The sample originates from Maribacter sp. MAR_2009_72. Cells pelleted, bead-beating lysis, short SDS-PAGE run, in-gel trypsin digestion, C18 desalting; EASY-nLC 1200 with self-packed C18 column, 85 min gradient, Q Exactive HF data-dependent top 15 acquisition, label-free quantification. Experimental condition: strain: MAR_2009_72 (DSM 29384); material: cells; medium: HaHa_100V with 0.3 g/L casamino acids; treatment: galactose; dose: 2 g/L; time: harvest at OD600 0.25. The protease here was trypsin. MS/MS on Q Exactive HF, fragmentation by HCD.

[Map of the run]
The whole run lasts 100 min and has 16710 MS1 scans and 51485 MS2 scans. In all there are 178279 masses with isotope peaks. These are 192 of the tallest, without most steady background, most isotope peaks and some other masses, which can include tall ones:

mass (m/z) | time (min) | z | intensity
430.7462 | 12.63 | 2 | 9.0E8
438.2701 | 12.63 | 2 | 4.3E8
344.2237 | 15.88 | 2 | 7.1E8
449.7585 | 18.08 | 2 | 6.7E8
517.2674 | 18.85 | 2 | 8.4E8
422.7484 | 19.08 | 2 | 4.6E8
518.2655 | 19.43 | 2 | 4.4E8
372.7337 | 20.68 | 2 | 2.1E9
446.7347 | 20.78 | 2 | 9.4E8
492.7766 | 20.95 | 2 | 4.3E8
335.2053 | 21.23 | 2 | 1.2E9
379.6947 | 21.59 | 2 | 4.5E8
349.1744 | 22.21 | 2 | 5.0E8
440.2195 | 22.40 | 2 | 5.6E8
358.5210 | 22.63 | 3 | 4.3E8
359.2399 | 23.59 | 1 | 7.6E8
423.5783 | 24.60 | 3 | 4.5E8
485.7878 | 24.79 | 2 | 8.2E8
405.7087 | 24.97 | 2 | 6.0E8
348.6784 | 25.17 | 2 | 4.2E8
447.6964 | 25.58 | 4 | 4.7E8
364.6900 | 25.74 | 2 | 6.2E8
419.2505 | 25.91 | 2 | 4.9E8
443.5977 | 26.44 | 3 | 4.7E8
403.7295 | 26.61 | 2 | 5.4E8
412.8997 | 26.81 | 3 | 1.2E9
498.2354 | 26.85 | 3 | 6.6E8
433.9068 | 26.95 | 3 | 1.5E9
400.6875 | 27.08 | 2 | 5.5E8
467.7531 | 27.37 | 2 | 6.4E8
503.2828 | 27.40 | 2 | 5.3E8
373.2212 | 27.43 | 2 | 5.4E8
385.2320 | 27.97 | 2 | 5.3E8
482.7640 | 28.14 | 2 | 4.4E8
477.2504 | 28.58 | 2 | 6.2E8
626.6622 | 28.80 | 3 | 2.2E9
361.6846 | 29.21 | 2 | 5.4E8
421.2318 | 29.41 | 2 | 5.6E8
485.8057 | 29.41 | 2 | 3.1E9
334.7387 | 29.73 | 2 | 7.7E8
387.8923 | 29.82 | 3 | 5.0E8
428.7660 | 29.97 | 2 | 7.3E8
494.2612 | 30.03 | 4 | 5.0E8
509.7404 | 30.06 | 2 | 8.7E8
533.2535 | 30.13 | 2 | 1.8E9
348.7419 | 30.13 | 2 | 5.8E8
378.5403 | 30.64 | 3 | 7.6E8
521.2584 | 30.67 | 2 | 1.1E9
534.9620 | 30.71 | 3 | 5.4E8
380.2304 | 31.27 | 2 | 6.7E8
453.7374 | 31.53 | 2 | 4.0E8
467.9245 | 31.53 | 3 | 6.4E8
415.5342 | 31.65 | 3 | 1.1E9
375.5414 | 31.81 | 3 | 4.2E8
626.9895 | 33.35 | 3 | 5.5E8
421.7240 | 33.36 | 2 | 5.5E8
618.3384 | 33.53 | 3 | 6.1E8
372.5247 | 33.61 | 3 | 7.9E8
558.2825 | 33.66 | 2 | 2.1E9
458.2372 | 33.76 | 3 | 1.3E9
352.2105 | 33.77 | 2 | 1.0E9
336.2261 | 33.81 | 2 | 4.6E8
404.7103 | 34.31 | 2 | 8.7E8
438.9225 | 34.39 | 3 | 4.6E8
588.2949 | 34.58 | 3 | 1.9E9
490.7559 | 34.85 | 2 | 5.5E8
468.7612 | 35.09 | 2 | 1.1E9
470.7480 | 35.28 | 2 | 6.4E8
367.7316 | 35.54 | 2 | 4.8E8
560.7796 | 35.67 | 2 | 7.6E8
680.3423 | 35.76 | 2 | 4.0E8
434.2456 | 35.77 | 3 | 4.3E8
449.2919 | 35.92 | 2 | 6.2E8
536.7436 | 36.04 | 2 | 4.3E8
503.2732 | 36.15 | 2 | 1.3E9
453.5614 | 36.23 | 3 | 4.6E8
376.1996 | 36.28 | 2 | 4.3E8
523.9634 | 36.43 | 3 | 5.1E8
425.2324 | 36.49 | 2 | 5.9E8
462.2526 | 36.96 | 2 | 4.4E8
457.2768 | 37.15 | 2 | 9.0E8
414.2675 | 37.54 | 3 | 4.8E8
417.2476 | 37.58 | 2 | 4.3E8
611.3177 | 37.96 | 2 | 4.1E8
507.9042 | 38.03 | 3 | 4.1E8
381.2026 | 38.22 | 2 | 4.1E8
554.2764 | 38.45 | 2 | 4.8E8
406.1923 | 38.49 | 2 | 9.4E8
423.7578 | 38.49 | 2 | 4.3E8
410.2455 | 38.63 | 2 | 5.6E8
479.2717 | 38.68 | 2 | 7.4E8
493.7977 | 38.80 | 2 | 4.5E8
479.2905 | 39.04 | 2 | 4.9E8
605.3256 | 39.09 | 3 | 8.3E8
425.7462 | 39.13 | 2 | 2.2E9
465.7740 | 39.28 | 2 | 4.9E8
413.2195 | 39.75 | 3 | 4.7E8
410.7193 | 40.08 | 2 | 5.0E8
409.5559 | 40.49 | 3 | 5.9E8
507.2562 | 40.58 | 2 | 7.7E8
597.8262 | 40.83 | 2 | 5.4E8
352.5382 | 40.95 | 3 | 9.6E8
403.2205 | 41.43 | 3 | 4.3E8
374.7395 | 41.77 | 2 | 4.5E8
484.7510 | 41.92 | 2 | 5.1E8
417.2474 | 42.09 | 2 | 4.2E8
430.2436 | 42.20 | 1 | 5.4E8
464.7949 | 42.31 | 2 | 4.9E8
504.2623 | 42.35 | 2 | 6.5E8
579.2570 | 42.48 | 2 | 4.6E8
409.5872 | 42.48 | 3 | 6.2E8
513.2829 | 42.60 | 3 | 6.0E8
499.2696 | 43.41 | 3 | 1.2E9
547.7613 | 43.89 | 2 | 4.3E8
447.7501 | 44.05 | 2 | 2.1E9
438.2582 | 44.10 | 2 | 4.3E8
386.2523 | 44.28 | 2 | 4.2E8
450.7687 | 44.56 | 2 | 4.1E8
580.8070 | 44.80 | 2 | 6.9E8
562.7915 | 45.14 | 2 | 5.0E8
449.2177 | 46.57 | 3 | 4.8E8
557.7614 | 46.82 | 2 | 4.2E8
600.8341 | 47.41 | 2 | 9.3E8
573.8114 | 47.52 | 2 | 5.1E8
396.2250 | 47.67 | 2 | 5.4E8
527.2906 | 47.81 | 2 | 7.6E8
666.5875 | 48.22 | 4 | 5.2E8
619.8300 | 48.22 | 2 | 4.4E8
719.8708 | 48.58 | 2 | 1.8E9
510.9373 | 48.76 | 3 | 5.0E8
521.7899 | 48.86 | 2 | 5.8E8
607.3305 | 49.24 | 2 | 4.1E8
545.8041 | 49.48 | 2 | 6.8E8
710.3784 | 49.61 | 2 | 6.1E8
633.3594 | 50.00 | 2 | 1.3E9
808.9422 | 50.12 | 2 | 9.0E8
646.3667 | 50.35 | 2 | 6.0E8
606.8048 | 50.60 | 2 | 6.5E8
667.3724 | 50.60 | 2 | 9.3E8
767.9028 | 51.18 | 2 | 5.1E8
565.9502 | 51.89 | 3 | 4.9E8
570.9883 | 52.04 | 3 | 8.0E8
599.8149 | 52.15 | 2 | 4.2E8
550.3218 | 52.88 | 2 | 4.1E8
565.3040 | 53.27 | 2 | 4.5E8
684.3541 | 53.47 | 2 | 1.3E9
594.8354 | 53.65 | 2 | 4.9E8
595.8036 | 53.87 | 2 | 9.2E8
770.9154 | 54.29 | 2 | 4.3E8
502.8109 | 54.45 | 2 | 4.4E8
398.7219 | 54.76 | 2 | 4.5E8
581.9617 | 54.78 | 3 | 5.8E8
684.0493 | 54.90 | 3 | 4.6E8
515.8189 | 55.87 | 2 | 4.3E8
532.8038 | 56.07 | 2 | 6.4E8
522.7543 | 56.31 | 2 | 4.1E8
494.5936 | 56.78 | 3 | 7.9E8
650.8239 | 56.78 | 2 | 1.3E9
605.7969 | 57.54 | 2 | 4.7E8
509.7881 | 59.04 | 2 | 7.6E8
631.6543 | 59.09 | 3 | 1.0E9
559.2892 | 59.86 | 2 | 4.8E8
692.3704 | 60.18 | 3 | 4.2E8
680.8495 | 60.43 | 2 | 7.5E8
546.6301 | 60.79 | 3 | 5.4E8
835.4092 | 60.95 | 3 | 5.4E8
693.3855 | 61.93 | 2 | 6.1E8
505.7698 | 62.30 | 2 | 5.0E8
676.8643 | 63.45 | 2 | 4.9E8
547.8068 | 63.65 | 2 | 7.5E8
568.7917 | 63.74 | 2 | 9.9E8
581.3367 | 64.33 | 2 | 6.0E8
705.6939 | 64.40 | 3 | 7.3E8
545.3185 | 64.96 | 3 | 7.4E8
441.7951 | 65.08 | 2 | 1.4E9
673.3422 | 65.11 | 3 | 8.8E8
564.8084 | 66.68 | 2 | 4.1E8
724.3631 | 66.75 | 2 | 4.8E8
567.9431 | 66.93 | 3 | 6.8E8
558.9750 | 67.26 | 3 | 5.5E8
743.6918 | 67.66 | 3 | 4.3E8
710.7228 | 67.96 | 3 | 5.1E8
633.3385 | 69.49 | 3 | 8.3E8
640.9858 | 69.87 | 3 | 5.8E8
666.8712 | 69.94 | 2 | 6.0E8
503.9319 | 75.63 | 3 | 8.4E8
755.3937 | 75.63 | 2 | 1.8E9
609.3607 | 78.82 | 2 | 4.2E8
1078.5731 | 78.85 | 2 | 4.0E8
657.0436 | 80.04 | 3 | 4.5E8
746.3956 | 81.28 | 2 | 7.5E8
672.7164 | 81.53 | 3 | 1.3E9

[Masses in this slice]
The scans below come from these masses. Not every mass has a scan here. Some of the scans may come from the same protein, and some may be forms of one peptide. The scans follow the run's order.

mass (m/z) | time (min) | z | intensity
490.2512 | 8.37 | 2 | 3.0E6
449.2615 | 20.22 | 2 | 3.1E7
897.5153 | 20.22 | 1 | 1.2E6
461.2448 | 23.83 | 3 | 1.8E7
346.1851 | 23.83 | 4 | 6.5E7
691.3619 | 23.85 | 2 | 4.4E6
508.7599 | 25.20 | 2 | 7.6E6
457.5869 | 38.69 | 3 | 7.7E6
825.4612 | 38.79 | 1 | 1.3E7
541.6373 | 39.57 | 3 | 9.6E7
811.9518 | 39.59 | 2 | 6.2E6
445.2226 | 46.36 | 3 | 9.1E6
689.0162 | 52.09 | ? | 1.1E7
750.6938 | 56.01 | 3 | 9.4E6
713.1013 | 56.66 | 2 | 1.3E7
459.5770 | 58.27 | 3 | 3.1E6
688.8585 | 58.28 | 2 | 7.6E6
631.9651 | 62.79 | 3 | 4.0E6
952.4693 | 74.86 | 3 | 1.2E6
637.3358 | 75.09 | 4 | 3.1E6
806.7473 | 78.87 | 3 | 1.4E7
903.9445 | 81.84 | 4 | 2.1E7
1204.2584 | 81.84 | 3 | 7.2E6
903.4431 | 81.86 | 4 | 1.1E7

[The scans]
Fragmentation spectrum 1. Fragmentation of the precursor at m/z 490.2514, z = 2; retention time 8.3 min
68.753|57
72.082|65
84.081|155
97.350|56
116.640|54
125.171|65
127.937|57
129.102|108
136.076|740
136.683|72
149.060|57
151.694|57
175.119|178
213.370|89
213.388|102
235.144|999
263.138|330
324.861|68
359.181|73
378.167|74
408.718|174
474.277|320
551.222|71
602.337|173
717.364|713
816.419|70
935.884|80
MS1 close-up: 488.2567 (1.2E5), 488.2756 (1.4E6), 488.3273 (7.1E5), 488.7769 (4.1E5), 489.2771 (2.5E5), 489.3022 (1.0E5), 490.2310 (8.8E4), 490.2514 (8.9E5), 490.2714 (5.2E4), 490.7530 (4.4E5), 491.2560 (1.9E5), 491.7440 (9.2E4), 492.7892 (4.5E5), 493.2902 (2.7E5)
Ions assigned:
175.119,y1+ +R
474.277,y5+
602.337,y6+ +Q
717.364,y7+ +D
359.181,y7++
816.419,y8+ +V
408.718,y8++
263.138,b2+ +YV
378.167,b3+ +D
235.144,a2+
72.082,V immonium
84.081,K-NH3 immonium
136.076,Y immonium
Putative IDs:
1) YVDQGGGKR - 0.99
Protein: Ribonucleoside-diphosphate reductase (SAMN05192545_3211, A0ABY0UW02, Maribacter dokdonensis)

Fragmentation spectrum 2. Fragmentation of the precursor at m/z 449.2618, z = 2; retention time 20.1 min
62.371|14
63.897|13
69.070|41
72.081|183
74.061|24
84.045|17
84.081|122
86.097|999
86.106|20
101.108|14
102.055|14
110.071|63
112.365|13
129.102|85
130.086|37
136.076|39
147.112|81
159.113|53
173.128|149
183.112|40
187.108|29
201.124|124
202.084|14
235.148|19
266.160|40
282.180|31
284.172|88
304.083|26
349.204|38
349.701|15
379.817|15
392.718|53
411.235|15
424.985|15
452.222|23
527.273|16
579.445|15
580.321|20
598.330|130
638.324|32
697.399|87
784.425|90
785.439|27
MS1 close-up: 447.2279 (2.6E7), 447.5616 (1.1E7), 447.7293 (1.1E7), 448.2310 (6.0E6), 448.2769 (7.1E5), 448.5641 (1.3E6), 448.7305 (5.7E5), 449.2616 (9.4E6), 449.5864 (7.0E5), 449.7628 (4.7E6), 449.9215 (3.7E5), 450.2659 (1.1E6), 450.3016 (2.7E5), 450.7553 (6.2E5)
Ions assigned:
147.112,y1+ +K
284.172,y2+ +H
598.330,y5+ +SNL
697.399,y6+ +V
349.204,y6++
784.425,y7+ +S
392.718,y7++
201.124,b2+ +IS
129.102,y1-H2O+
130.086,y1-NH3+
266.160,y2-H2O+
580.321,y5-H2O+
183.112,b2-H2O+
282.180,b3-H2O+
173.128,a2+
159.113,int(SV-CO)
187.108,int(SV)
202.084,int(SN)
452.222,int(SNLH)
72.081,V immonium
84.081,K-NH3 immonium
86.097,L/I immonium
101.108,K immonium
110.071,H immonium
Putative IDs:
1) ISVSNLHK - 0.98
Protein: Ribonucleoside-diphosphate reductase (SAMN05192545_3211, A0ABY0UW02, Maribacter dokdonensis)

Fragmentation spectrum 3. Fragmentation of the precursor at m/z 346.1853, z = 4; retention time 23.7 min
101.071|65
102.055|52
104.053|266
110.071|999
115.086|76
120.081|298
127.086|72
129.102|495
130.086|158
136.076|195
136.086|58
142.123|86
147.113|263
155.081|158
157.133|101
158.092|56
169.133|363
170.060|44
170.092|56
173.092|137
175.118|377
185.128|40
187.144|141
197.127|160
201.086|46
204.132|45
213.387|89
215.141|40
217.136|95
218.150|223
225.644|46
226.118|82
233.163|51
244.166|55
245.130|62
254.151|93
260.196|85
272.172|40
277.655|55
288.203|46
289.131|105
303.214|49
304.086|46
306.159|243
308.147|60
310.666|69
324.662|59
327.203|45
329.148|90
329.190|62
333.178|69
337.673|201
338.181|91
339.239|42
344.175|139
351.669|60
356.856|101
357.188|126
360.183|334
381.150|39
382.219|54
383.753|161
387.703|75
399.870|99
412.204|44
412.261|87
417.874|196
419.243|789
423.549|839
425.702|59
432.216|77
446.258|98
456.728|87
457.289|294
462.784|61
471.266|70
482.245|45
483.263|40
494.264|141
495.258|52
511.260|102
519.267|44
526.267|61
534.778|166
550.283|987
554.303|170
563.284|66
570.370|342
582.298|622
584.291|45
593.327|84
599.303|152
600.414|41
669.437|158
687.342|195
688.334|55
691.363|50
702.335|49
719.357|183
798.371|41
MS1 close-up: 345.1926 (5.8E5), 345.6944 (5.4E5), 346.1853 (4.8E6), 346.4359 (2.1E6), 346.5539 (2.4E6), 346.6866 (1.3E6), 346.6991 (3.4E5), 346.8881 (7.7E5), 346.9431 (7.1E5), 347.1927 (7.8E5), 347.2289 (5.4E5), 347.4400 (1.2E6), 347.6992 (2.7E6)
Ions assigned:
175.118,y1+ +R
306.159,y2+ +M
419.243,y3+ +L
550.283,y4+ +M
687.342,y5+ +H
344.175,y5++
456.728,y7++ +PQ
534.778,y8++ +R
356.856,y8+++
599.303,y9++ +E
399.870,y9+++
423.549,y10+++ +A
185.128,b2+ +IA
482.245,b8++
158.092,y1-NH3+
289.131,y2-NH3+
798.371,y6-NH3+
526.267,y8-NH3++
157.133,a2+
691.363,prec++
357.188,int(AER)
382.219,int(RPQ)
511.260,int(ERPQ)
101.071,Q immonium
102.055,E immonium
104.053,M immonium
110.071,H immonium
Putative IDs:
1) IAERPQHMLMR - 0.99
Protein: Ribonucleoside-diphosphate reductase (SAMN05192545_3211, A0ABY0UW02, Maribacter dokdonensis)

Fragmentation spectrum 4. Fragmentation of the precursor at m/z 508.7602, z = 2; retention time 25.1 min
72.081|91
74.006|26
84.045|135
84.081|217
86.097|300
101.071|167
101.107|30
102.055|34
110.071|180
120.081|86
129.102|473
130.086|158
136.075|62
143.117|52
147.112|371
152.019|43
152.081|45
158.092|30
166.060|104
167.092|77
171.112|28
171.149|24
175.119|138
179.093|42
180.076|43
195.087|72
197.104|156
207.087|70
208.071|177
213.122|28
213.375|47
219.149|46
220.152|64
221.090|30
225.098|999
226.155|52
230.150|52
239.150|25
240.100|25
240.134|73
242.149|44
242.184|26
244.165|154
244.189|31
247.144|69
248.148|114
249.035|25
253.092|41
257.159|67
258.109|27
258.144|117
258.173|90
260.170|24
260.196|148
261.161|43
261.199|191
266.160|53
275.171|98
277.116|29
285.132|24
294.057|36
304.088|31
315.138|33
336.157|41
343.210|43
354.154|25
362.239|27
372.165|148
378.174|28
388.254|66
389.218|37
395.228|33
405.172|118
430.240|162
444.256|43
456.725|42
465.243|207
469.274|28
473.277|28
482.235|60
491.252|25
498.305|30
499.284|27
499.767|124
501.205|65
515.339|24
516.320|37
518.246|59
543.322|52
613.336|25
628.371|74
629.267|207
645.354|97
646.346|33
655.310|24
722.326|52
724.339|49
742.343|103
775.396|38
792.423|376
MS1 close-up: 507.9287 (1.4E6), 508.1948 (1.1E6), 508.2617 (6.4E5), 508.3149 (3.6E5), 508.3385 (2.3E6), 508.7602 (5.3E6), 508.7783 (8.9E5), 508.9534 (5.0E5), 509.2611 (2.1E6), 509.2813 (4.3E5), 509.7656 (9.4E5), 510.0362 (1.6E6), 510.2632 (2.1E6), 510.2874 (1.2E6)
Ions assigned:
147.112,y1+ +K
275.171,y2+ +Q
388.254,y3+ +L
645.354,y5+ +EQ
792.423,y6+ +F
465.243,y7++ +H
225.098,b2+ +SH
372.165,b3+ +F
501.205,b4+ +E
629.267,b5+ +Q
315.138,b5++
742.343,b6+ +L
129.102,y1-H2O+
130.086,y1-NH3+
257.159,y2-H2O+
258.144,y2-NH3+
498.305,y4-H2O+
499.284,y4-NH3+
775.396,y6-NH3+
207.087,b2-H2O+
354.154,b3-H2O+
724.339,b6-H2O+
197.104,a2+
242.149,int(QL)
258.109,int(EQ)
277.116,int(FE)
285.132,int(HF)
405.172,int(FEQ)
84.045,E-H2O immonium
84.081,K-NH3 immonium
86.097,L/I immonium
101.071,Q immonium
101.107,K immonium
102.055,E immonium
110.071,H immonium
120.081,F immonium
Putative IDs:
1) SHFEQLQK - 0.99

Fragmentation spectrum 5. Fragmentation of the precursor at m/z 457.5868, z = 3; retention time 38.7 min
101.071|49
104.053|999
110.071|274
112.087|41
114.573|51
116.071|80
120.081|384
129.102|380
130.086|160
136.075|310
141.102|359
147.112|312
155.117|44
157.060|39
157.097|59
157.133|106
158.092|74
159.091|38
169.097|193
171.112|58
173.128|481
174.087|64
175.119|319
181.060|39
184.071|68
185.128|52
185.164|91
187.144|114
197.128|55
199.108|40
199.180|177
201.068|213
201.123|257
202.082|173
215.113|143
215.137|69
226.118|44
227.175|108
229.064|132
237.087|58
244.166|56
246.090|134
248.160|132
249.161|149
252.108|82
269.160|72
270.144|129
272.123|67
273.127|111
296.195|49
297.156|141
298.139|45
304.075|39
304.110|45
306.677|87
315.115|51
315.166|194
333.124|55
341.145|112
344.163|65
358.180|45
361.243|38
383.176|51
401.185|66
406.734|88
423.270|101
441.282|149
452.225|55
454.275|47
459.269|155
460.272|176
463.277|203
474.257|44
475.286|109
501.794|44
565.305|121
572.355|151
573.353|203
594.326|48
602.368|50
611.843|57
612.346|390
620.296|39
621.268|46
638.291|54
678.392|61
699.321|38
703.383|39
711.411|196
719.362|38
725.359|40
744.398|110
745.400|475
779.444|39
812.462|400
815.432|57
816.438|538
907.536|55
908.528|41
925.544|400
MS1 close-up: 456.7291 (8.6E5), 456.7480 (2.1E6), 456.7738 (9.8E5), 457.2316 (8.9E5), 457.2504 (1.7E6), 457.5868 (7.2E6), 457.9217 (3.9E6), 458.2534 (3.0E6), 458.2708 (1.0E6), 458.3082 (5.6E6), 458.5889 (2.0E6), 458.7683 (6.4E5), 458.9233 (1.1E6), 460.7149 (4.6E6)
Ions assigned:
147.112,y1+ +K
248.160,y2+ +T
361.243,y3+ +L
475.286,y4+ +N
612.346,y5+ +H
306.677,y5++
711.411,y6+ +V
812.462,y7+ +T
406.734,y7++
925.544,y8+ +L
463.277,y8++
246.090,b2+ +MN
333.124,b3+ +S
129.102,y1-H2O+
130.086,y1-NH3+
116.071,y2-NH3++
907.536,y8-H2O+
454.275,y8-H2O++
611.843,y11-NH3++
229.064,b2-NH3+
315.115,b3-H2O+
297.156,int(NSI-H2O)
315.166,int(NSI)
452.225,int(TVHN)
104.053,M immonium
110.071,H immonium
Putative IDs:
1) MNSILTVHNLTK - 0.99

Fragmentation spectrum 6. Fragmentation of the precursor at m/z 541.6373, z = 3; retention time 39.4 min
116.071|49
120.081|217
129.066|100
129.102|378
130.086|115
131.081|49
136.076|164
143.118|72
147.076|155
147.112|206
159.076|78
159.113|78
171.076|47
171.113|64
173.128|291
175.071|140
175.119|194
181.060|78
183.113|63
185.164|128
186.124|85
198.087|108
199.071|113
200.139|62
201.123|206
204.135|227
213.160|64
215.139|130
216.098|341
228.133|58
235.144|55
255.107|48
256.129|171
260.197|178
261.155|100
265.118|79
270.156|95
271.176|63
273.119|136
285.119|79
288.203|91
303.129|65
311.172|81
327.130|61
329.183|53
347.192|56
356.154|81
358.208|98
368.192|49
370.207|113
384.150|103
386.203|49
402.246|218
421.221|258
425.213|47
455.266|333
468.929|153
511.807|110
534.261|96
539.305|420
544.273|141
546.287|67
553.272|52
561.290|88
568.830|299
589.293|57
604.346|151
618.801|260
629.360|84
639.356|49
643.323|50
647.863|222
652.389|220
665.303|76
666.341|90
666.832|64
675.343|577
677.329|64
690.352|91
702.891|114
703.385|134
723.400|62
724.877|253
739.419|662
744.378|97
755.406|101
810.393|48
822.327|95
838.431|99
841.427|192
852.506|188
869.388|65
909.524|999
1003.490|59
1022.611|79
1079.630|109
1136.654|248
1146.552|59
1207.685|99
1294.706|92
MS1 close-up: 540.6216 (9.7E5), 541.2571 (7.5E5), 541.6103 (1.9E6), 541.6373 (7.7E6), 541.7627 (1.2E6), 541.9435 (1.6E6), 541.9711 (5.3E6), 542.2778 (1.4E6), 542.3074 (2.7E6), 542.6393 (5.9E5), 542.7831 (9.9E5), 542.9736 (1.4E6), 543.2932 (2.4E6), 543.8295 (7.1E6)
Ions assigned:
175.119,y1+ +R
288.203,y2+ +I
402.246,y3+ +N
539.305,y4+ +H
270.156,y4++
652.389,y5+ +I
739.419,y6+ +S
852.506,y7+ +L
909.524,y8+ +G
455.266,y8++
1022.611,y9+ +I
511.807,y9++
1079.630,y10+ +G
1136.654,y11+ +G
568.830,y11++
1207.685,y12+ +A
604.346,y12++
1294.706,y13+ +S
647.863,y13++
755.406,y15++ +SQ
201.123,b2+ +IS
329.183,b3+ +Q
544.273,b6+ +SAG
271.176,y2-NH3+
639.356,y13-NH3++
702.891,y14-H2O++
703.385,y14-NH3++
183.113,b2-H2O+
311.172,b3-H2O+
173.128,a2+
129.066,int(AG)
131.081,int(SA-CO)
143.118,int(GI-CO)
159.076,int(SA)
171.113,int(GI)
198.087,int(SQ-H2O)
200.139,int(NI-CO)
216.098,int(SQ)
228.133,int(NI)
273.119,int(SAGG)
285.119,int(SQS-H2O)
303.129,int(SQS)
Putative IDs:
1) ISQSAGGIGLSIHNIR - 0.99
Protein: Ribonucleoside-diphosphate reductase (SAMN05192545_3211, A0ABY0UW02, Maribacter dokdonensis)

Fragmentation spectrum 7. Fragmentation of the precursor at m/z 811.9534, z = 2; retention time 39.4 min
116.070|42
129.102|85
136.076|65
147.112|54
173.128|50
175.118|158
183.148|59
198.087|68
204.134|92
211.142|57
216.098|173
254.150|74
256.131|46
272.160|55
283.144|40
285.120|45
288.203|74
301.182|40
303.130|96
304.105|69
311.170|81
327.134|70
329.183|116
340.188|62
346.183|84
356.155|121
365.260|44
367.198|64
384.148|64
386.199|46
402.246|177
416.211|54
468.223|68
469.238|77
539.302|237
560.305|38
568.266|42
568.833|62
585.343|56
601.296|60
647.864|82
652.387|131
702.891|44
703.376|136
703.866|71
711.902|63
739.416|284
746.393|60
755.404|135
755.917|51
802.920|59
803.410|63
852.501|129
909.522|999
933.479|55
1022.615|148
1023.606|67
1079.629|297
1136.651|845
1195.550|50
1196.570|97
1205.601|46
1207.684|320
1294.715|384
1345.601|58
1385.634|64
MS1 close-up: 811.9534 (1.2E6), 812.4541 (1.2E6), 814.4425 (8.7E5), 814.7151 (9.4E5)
Same neutral mass as scan 6, in a different charge state and at about the same time. Recurring here: scan 6's y9+, y10+, y11+, y11++, y12+, y13+, y13++ and y15++.
Ions assigned:
175.118,y1+ +R
288.203,y2+ +I
402.246,y3+ +N
539.302,y4+ +H
652.387,y5+ +I
739.416,y6+ +S
852.501,y7+ +L
909.522,y8+ +G
1022.615,y9+ +I
1079.629,y10+ +G
1136.651,y11+ +G
568.833,y11++
1207.684,y12+ +A
1294.715,y13+ +S
647.864,y13++
711.902,y14++ +Q
755.404,y15++ +S
329.183,b3+ +ISQ
416.211,b4+ +S
601.296,b7+ +AGG
702.891,y14-H2O++
703.376,y14-NH3++
746.393,y15-H2O++
311.170,b3-H2O+
469.238,b5-H2O+
173.128,a2+
301.182,a3+
198.087,int(SQ-H2O)
216.098,int(SQ)
285.120,int(SQS-H2O)
303.130,int(SQS)
Putative IDs:
1) ISQSAGGIGLSIHNIR - 0.99
Protein: Ribonucleoside-diphosphate reductase (SAMN05192545_3211, A0ABY0UW02, Maribacter dokdonensis)

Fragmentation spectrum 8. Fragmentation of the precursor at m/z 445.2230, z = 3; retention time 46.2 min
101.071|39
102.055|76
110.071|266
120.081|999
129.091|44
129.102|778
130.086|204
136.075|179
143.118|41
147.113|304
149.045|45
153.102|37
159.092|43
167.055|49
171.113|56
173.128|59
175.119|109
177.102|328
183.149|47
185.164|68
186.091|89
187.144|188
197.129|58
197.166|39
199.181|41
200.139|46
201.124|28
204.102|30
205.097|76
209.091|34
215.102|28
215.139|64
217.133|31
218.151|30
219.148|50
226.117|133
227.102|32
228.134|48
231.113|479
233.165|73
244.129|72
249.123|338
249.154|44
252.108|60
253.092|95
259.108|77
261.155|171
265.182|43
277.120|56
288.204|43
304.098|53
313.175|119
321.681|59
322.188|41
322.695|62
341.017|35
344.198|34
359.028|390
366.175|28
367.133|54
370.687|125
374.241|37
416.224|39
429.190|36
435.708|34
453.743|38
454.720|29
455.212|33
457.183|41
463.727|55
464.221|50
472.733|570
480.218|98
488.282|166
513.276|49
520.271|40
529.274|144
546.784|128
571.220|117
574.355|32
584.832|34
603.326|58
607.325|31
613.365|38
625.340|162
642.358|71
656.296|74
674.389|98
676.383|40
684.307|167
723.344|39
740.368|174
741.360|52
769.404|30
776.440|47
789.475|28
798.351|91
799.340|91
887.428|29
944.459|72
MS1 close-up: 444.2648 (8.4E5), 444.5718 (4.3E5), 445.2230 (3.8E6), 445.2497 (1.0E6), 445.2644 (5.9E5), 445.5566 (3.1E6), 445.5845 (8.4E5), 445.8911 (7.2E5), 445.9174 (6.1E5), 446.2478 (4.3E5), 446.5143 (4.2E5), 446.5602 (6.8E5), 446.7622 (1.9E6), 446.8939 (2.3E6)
Ions assigned:
147.113,y1+ +K
261.155,y2+ +N
374.241,y3+ +I
488.282,y4+ +N
625.340,y5+ +H
313.175,y5++
740.368,y6+ +D
370.687,y6++
887.428,y7+ +F
944.459,y8+ +G
472.733,y8++
529.274,y9++ +L
277.120,b2+ +EF
129.102,y1-H2O+
130.086,y1-NH3+
244.129,y2-NH3+
723.344,y6-NH3+
435.708,y7-NH3++
463.727,y8-H2O++
464.221,y8-NH3++
520.271,y9-H2O++
259.108,b2-H2O+
102.055,a1+
249.123,a2+
143.118,int(LG-CO)
171.113,int(LG)
177.102,int(GF-CO)
200.139,int(NI-CO)
205.097,int(GF)
228.134,int(NI)
252.108,int(HN)
253.092,int(DH)
367.133,int(DHN)
457.183,int(GFDH)
480.218,int(DHNI)
110.071,H immonium
120.081,F immonium
Putative IDs:
1) EFLGFDHNINK - 0.99

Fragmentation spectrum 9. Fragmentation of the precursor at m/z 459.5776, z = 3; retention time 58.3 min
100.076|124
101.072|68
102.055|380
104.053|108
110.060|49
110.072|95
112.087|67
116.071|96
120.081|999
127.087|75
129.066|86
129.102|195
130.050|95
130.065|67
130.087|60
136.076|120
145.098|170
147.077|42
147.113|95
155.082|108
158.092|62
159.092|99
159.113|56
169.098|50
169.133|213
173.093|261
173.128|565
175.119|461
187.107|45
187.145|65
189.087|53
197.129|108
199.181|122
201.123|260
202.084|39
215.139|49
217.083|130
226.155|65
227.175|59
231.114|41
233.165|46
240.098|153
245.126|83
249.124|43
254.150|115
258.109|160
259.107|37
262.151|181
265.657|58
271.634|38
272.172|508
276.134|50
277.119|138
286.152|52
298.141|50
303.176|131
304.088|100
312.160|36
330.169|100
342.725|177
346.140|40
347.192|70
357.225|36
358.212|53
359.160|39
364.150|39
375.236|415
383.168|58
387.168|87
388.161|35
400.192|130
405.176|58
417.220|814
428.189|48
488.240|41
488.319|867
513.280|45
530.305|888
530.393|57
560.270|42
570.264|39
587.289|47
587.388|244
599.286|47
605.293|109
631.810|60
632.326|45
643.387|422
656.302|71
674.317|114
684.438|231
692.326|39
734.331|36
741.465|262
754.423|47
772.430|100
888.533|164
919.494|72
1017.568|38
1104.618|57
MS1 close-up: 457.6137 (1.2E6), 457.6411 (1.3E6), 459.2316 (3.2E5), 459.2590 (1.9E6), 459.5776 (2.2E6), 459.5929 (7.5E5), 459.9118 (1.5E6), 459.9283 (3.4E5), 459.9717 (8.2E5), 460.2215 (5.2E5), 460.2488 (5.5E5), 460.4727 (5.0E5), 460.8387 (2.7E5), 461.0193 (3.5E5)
Ions assigned:
175.119,y1+ +R
303.176,y2+ +Q
417.220,y3+ +N
530.305,y4+ +L
265.657,y4++
643.387,y5+ +I
772.430,y6+ +E
919.494,y7+ +F
201.123,b2+ +SL
330.169,b3+ +E
605.293,b5+ +QF
734.331,b6+ +E
158.092,y1-NH3+
286.152,y2-NH3+
400.192,y3-NH3+
513.280,y4-NH3+
754.423,y6-H2O+
312.160,b3-H2O+
587.289,b5-H2O+
173.128,a2+
387.168,int(EQF-H2O)
405.176,int(EQF)
101.072,Q immonium
102.055,E immonium
112.087,R-NH3 immonium
120.081,F immonium
Putative IDs:
1) SLEQFEILNQR - 0.99
Probably co-isolated: ATVSEFGPVLLSR, charge 3, m/z 459.26; its peaks: b2+ 173.093, y2+ 262.151, y3+ 375.236, y4+ 488.319, y5+ 587.388, y6+ 684.438, b7+ 692.326, y7+ 741.465, y8+ 888.533, y9+ 1017.568

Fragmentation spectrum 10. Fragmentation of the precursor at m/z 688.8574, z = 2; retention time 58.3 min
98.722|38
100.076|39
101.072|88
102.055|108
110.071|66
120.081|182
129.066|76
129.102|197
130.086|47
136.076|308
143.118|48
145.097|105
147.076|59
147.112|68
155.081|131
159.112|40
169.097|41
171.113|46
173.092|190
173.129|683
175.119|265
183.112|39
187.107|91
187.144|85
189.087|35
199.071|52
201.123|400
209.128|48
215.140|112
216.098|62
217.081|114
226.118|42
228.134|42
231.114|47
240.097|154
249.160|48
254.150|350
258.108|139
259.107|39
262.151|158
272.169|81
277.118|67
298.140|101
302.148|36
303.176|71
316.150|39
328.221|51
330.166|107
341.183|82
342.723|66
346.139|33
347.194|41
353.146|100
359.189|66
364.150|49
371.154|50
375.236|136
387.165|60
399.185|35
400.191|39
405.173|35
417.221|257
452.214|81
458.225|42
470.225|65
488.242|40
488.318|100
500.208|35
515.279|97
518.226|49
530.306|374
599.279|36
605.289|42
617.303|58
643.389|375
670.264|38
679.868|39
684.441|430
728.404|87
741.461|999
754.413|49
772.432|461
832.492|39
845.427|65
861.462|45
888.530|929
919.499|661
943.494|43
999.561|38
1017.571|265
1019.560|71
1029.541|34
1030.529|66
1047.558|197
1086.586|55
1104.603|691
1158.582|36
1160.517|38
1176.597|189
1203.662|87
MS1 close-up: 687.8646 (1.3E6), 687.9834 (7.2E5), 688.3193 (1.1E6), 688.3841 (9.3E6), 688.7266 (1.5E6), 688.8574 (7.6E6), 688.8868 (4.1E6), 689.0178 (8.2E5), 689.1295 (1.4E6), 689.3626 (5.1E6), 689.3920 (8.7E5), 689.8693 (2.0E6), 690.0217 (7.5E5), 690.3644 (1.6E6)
Same neutral mass as scan 9, at another charge and at about the same time. The peaks in common include scan 9's b5+, y1+, y2+, y3+, y4+, y5+, y6+ and y7+.
Ions assigned:
175.119,y1+ +R
303.176,y2+ +Q
417.221,y3+ +N
530.306,y4+ +L
643.389,y5+ +I
772.432,y6+ +E
919.499,y7+ +F
1047.558,y8+ +Q
1176.597,y9+ +E
201.123,b2+ +SL
330.166,b3+ +E
458.225,b4+ +Q
605.289,b5+ +F
400.191,y3-NH3+
754.413,y6-H2O+
1029.541,y8-H2O+
1030.529,y8-NH3+
515.279,y8-H2O++
1158.582,y9-H2O+
183.112,b2-H2O+
173.129,a2+
101.072,Q immonium
102.055,E immonium
120.081,F immonium
Putative IDs:
1) SLEQFEILNQR - 0.90

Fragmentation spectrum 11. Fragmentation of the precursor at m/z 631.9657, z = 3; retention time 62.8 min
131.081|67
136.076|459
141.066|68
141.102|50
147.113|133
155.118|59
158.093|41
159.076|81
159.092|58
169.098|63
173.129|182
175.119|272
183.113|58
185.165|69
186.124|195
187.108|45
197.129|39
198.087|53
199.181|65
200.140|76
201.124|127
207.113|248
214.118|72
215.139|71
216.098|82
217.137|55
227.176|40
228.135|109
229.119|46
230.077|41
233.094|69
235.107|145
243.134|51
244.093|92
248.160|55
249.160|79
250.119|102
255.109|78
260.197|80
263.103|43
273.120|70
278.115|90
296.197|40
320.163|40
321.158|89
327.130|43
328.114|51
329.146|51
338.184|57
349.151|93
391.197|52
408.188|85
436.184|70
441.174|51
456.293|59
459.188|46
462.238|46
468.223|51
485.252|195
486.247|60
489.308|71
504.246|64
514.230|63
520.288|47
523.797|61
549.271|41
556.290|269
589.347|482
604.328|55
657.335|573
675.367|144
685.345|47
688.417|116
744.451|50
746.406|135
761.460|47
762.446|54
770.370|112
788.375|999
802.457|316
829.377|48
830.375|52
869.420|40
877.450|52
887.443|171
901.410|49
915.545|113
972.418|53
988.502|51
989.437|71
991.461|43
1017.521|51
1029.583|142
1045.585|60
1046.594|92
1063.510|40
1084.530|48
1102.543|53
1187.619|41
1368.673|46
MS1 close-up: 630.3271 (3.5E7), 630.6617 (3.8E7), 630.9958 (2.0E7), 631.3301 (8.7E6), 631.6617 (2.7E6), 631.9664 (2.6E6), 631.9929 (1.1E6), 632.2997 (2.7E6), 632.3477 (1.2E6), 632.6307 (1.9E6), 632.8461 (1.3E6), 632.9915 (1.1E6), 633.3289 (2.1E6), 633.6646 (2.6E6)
Ions assigned:
175.119,y1+ +R
338.184,y2+ +Y
485.252,y3+ +F
243.134,y3++
556.290,y4+ +A
657.335,y5+ +T
788.375,y6+ +M
887.443,y7+ +V
988.502,y8+ +T
1102.543,y9+ +N
159.076,b2+ +GT
273.120,b3+ +N
436.184,b4+ +Y
549.271,b5+ +L
158.093,y1-NH3+
321.158,y2-NH3+
468.223,y3-NH3+
320.163,y5-H2O++
770.370,y6-H2O+
869.420,y7-H2O+
1084.530,y9-H2O+
141.066,b2-H2O+
255.109,b3-H2O+
989.437,b9-H2O+
131.081,a2+
408.188,a4+
173.129,int(TV-CO)
183.113,int(TV-H2O)
198.087,int(TN-H2O)
200.140,int(LN-CO)
201.124,int(TV)
216.098,int(TN)
228.135,int(LN)
233.094,int(MT)
244.093,int(NE)
250.119,int(NY-CO)
278.115,int(NY)
391.197,int(NYL)
459.188,int(NENT)
136.076,Y immonium
Putative IDs:
1) GTNYLNENTVMTAFYR - 0.99

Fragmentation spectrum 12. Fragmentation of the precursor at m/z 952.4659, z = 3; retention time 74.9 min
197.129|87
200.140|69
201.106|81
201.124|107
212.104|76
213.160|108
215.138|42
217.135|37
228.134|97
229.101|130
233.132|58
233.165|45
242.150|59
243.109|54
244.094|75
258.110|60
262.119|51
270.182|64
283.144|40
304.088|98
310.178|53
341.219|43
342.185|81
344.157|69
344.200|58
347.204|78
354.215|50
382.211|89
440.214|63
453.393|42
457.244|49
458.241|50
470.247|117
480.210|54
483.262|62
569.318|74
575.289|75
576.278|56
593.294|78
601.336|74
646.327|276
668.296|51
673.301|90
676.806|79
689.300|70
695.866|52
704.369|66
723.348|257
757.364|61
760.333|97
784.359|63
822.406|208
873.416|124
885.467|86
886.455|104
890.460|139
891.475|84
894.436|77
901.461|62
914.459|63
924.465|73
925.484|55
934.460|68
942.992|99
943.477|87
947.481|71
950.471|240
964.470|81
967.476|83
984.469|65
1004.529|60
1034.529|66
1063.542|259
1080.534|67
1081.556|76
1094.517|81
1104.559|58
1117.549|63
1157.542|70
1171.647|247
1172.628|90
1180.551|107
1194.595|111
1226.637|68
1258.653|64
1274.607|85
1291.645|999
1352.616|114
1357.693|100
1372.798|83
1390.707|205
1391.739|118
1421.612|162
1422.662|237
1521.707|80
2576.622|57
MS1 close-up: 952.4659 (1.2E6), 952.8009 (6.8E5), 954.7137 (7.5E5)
Ions assigned:
347.204,y3+ +TAR
576.278,y5+ +ND
723.348,y6+ +F
950.471,y8+ +QV
1063.542,y9+ +L
1194.595,y10+ +M
1291.645,y11+ +P
646.327,y11++
1390.707,y12+ +V
695.866,y12++
480.210,b5+
593.294,b6+ +I
822.406,b9+ +AGT
1094.517,b12+ +NGT
1352.616,b15+ +SNG
1274.607,y11-NH3+
212.104,b3-H2O+
575.289,b6-H2O+
242.150,int(IAG)
270.182,int(GIV)
341.219,int(LQV)
342.185,int(PML)
344.157,int(AGTN)
470.247,int(PMLQ)
Putative IDs:
1) ATGSYIAGTNGTSNGIVPMLQVFNDTAR - 0.90
Protein: Ribonucleoside-diphosphate reductase (SAMN05192545_3211, A0ABY0UW02, Maribacter dokdonensis)

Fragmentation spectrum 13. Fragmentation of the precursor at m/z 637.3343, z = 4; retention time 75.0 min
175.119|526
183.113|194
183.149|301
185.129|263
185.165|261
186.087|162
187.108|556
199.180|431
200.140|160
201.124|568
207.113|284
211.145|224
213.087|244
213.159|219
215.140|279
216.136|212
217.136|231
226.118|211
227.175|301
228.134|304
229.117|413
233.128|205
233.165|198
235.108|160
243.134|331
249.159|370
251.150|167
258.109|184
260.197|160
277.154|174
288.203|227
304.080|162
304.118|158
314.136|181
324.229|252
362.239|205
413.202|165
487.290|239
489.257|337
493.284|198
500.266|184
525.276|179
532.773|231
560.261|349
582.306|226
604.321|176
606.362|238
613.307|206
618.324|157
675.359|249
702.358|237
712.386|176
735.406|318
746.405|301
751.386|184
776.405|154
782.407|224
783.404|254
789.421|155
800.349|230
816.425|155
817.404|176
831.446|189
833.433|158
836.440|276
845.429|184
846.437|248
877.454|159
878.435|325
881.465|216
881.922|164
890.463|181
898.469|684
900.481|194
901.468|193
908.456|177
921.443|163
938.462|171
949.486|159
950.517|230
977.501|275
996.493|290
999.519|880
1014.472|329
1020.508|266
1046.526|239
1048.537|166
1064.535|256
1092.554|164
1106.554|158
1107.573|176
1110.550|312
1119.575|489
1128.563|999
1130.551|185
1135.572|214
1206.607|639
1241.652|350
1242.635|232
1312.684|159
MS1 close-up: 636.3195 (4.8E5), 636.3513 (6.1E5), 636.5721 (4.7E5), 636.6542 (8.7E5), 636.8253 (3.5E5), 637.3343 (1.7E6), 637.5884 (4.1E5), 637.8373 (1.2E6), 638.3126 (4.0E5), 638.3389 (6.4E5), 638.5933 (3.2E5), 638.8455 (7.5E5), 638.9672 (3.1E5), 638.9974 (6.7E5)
Ions assigned:
362.239,y3+ +SKK
493.284,y4+ +M
606.362,y5+ +L
735.406,y6+ +E
898.469,y7+ +Y
999.519,y8+ +T
500.266,y8++
1128.563,y9+ +E
1241.652,y10+ +I
1312.684,y11+ +A
977.501,y17++
816.425,y22+++
187.108,b2+ +VS
582.306,b11++
1110.550,y9-H2O+
258.109,int(DAA)
Putative IDs:
1) VSVGIHLNDLDAAIETYELMSKK - 0.99
Protein: Ribonucleoside-diphosphate reductase (SAMN05192545_3211, A0ABY0UW02, Maribacter dokdonensis)

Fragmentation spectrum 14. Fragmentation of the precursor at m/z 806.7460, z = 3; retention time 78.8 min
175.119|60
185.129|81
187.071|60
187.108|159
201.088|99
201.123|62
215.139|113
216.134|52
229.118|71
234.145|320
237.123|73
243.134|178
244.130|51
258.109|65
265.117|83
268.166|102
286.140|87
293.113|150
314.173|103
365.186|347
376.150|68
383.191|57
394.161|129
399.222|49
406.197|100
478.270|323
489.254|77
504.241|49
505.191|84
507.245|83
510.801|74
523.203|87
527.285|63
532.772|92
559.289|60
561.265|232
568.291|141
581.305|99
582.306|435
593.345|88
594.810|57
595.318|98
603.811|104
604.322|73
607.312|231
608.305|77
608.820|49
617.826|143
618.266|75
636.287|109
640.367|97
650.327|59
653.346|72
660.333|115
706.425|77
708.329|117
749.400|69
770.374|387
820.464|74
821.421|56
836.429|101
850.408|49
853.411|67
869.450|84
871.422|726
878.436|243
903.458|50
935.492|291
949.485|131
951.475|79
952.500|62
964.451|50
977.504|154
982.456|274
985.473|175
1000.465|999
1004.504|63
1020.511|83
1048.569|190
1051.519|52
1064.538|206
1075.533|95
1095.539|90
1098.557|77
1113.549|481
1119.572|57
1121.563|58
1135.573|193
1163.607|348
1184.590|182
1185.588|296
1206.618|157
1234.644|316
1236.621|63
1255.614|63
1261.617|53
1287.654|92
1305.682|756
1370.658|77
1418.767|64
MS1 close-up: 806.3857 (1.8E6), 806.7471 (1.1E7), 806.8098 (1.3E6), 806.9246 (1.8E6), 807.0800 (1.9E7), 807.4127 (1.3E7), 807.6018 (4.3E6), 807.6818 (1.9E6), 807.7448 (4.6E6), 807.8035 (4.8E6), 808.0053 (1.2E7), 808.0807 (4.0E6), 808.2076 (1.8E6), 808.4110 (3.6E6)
Against scan 13, this peptide measures about 128.09 Da lighter. The peaks in common include that scan's b2+ and b11++. Moved by the same mass: that scan's y3+ to 234.145 (y2+ here), y4+ to 365.186 (y3+ here), y5+ to 478.270 (y4+ here), y6+ to 607.312 (y5+ here), y7+ to 770.374 (y6+ here).
Ions assigned:
234.145,y2+ +SK
365.186,y3+ +M
478.270,y4+ +L
607.312,y5+ +E
770.374,y6+ +Y
871.422,y7+ +T
1000.465,y8+ +E
1113.549,y9+ +I
1184.590,y10+ +A
1255.614,y11+ +A
1370.658,y12+ +D
187.108,b2+ +VS
593.345,b6+
706.425,b7+ +L
820.464,b8+ +N
935.492,b9+ +D
1048.569,b10+ +L
1163.607,b11+ +D
582.306,b11++
1234.644,b12+ +A
617.826,b12++
1305.682,b13+ +A
653.346,b13++
1418.767,b14+ +I
216.134,y2-H2O+
853.411,y7-H2O+
982.456,y8-H2O+
1095.539,y9-H2O+
268.166,b3-H2O+
608.820,b12-H2O++
185.129,int(AI)
187.071,int(DA)
201.123,int(DL-CO)
215.139,int(IE-CO)
229.118,int(DL)
237.123,int(TY-CO)
243.134,int(IE)
244.130,int(SVG)
258.109,int(DAA)
265.117,int(TY)
293.113,int(YE)
314.173,int(AIE)
376.150,int(ETY-H2O)
394.161,int(ETY)
406.197,int(YEL)
507.245,int(IETY)
523.203,int(ETYE)
Putative IDs:
1) VSVGIHLNDLDAAIETYELMSK - 0.99
Protein: Ribonucleoside-diphosphate reductase (SAMN05192545_3211, A0ABY0UW02, Maribacter dokdonensis)

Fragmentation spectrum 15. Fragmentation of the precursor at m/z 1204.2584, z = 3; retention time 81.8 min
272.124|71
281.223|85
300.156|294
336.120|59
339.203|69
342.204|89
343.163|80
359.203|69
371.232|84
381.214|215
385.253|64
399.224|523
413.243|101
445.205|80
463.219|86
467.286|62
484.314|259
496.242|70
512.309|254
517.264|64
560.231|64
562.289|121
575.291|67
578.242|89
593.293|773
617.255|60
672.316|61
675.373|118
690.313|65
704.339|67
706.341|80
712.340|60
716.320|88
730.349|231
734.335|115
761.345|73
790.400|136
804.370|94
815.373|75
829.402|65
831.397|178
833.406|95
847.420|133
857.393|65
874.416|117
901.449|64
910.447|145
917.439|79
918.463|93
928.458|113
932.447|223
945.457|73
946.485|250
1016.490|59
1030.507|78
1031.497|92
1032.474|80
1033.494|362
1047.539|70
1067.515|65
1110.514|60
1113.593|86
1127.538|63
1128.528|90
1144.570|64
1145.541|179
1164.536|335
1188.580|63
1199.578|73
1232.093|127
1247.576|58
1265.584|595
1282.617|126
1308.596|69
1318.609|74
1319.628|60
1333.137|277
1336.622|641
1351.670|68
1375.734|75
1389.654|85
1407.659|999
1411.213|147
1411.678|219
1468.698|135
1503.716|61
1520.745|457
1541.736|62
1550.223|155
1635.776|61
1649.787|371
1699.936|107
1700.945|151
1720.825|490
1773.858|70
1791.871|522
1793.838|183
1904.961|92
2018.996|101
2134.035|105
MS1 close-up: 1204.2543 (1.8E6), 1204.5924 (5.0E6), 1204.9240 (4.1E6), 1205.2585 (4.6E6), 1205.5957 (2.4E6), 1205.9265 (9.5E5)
Ions assigned:
381.214,y3+ +YAK
496.242,y4+ +D
593.293,y5+ +P
730.349,y6+ +H
831.397,y7+ +T
932.447,y8+ +T
1033.494,y9+ +T
1164.536,y10+ +M
1265.584,y11+ +T
1336.622,y12+ +A
1407.659,y13+ +A
704.339,y13++
1520.745,y14+ +I
1649.787,y15+ +E
1720.825,y16+ +A
1791.871,y17+ +A
1904.961,y18+ +L
2018.996,y19+ +N
2134.035,y20+ +D
1067.515,y20++
1188.580,y22++ +EL
1232.093,y23++ +S
1282.617,y24++ +T
1333.137,y25++ +T
1468.698,y28++ +DGV
1550.223,y29++ +Y
342.204,b3+ +VIE
399.224,b4+ +G
512.309,b5+ +L
675.373,b6+ +Y
790.400,b7+ +D
847.420,b8+ +G
946.485,b9+ +V
1047.539,b10+ +T
712.340,y6-H2O+
1247.576,y11-H2O+
1318.609,y12-H2O+
1389.654,y13-H2O+
1503.716,y14-NH3+
1773.858,y17-H2O+
829.402,b8-H2O+
371.232,a4+
484.314,a5+
272.124,int(DGV)
300.156,int(IEG)
336.120,int(YDG)
343.163,int(LDN)
413.243,int(IEGL)
463.219,int(EGLY)
Putative IDs:
1) VIEGLYDGVTTSELDNLAAEIAATMTTTHPDYAK - 0.99
Protein: Ribonucleoside-diphosphate reductase (SAMN05192545_3211, A0ABY0UW02, Maribacter dokdonensis)

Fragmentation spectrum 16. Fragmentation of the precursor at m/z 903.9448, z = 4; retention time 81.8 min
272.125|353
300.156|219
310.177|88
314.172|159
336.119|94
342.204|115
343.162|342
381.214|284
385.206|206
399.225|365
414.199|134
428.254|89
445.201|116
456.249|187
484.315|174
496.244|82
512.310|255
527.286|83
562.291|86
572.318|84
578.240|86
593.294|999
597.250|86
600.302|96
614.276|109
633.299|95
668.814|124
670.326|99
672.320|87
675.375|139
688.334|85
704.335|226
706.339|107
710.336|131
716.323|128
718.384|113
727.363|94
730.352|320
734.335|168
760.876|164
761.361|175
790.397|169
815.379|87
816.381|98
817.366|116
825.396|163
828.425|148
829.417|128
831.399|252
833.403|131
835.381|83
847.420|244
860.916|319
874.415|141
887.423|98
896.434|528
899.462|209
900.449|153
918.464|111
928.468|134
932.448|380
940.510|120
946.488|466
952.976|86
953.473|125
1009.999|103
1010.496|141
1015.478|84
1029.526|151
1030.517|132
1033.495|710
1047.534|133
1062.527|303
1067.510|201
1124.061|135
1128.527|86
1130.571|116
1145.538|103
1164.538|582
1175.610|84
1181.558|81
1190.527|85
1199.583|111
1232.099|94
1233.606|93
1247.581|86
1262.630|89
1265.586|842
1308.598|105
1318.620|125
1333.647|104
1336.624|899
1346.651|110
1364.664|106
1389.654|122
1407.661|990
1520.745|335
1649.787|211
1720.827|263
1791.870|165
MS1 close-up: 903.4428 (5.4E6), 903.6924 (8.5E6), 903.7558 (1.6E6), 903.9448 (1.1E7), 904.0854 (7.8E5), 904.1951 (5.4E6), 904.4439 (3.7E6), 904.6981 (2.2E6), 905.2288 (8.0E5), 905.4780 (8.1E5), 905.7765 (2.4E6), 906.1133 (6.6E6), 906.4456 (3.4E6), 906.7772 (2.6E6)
Ions assigned:
381.214,y3+ +YAK
496.244,y4+ +D
593.294,y5+ +P
730.352,y6+ +H
831.399,y7+ +T
932.448,y8+ +T
1033.495,y9+ +T
1164.538,y10+ +M
1265.586,y11+ +T
633.299,y11++
1336.624,y12+ +A
668.814,y12++
1407.661,y13+ +A
704.335,y13++
1520.745,y14+ +I
760.876,y14++
1649.787,y15+ +E
825.396,y15++
1720.827,y16+ +A
860.916,y16++
1791.870,y17+ +A
896.434,y17++
952.976,y18++ +L
1009.999,y19++ +N
1067.510,y20++ +D
1124.061,y21++ +L
1232.099,y23++ +SE
342.204,b3+ +VIE
399.225,b4+ +G
512.310,b5+ +L
675.375,b6+ +Y
790.397,b7+ +D
847.420,b8+ +G
946.488,b9+ +V
1047.534,b10+ +T
1364.664,b13+ +TSE
1015.478,y9-H2O+
1247.581,y11-H2O+
1318.620,y12-H2O+
1389.654,y13-H2O+
887.423,y17-H2O++
829.417,b8-H2O+
1029.526,b10-H2O+
1130.571,b11-H2O+
1346.651,b13-H2O+
484.315,a5+
272.125,int(DGV)
300.156,int(IEG)
314.172,int(AEI)
336.119,int(YDG)
343.162,int(LDN)
414.199,int(DNLA)
456.249,int(LDNL)
953.473,y18++ isotope
1010.496,y19++ isotope
Putative IDs:
1) VIEGLYDGVTTSELDNLAAEIAATMTTTHPDYAK with an M+2 precursor - 0.99
Protein: Ribonucleoside-diphosphate reductase (SAMN05192545_3211, A0ABY0UW02, Maribacter dokdonensis)

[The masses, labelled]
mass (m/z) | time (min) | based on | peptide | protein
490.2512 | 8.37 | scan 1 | YVDQGGGKR | Ribonucleoside-diphosphate reductase (A0ABY0UW02)
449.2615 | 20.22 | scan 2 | ISVSNLHK | Ribonucleoside-diphosphate reductase (A0ABY0UW02)
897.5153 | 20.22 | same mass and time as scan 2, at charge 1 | ISVSNLHK | Ribonucleoside-diphosphate reductase (A0ABY0UW02)
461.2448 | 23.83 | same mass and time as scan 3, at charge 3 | IAERPQHMLMR | Ribonucleoside-diphosphate reductase (A0ABY0UW02)
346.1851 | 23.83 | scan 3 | IAERPQHMLMR | Ribonucleoside-diphosphate reductase (A0ABY0UW02)
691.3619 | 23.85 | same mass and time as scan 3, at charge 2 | IAERPQHMLMR | Ribonucleoside-diphosphate reductase (A0ABY0UW02)
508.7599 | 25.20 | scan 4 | SHFEQLQK | -
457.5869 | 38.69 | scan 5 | MNSILTVHNLTK | -
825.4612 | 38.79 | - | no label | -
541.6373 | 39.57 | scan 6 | ISQSAGGIGLSIHNIR | Ribonucleoside-diphosphate reductase (A0ABY0UW02)
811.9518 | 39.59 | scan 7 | ISQSAGGIGLSIHNIR | Ribonucleoside-diphosphate reductase (A0ABY0UW02)
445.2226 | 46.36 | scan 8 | EFLGFDHNINK | -
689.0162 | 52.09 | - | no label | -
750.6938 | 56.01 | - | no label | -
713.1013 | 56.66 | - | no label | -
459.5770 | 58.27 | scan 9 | SLEQFEILNQR | -
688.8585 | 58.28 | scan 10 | SLEQFEILNQR | -
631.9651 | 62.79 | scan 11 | GTNYLNENTVMTAFYR | -
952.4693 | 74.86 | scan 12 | ATGSYIAGTNGTSNGIVPMLQVFNDTAR | Ribonucleoside-diphosphate reductase (A0ABY0UW02)
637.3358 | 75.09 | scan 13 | VSVGIHLNDLDAAIETYELMSKK | Ribonucleoside-diphosphate reductase (A0ABY0UW02)
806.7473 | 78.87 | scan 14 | VSVGIHLNDLDAAIETYELMSK | Ribonucleoside-diphosphate reductase (A0ABY0UW02)
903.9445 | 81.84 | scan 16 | VIEGLYDGVTTSELDNLAAEIAATMTTTHPDYAK with an M+2 precursor | Ribonucleoside-diphosphate reductase (A0ABY0UW02)
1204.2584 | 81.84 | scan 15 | VIEGLYDGVTTSELDNLAAEIAATMTTTHPDYAK | Ribonucleoside-diphosphate reductase (A0ABY0UW02)
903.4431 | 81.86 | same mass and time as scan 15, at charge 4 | VIEGLYDGVTTSELDNLAAEIAATMTTTHPDYAK | Ribonucleoside-diphosphate reductase (A0ABY0UW02)

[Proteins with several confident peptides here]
- Scans 1, 2, 3, 6, 7, 12, 13, 14, 15 and 16: 8 peptides of Ribonucleoside-diphosphate reductase (SAMN05192545_3211, A0ABY0UW02, Maribacter dokdonensis). These scans cover residues 42-75, 80-87, 162-195 and 240-292 of its 826 residues.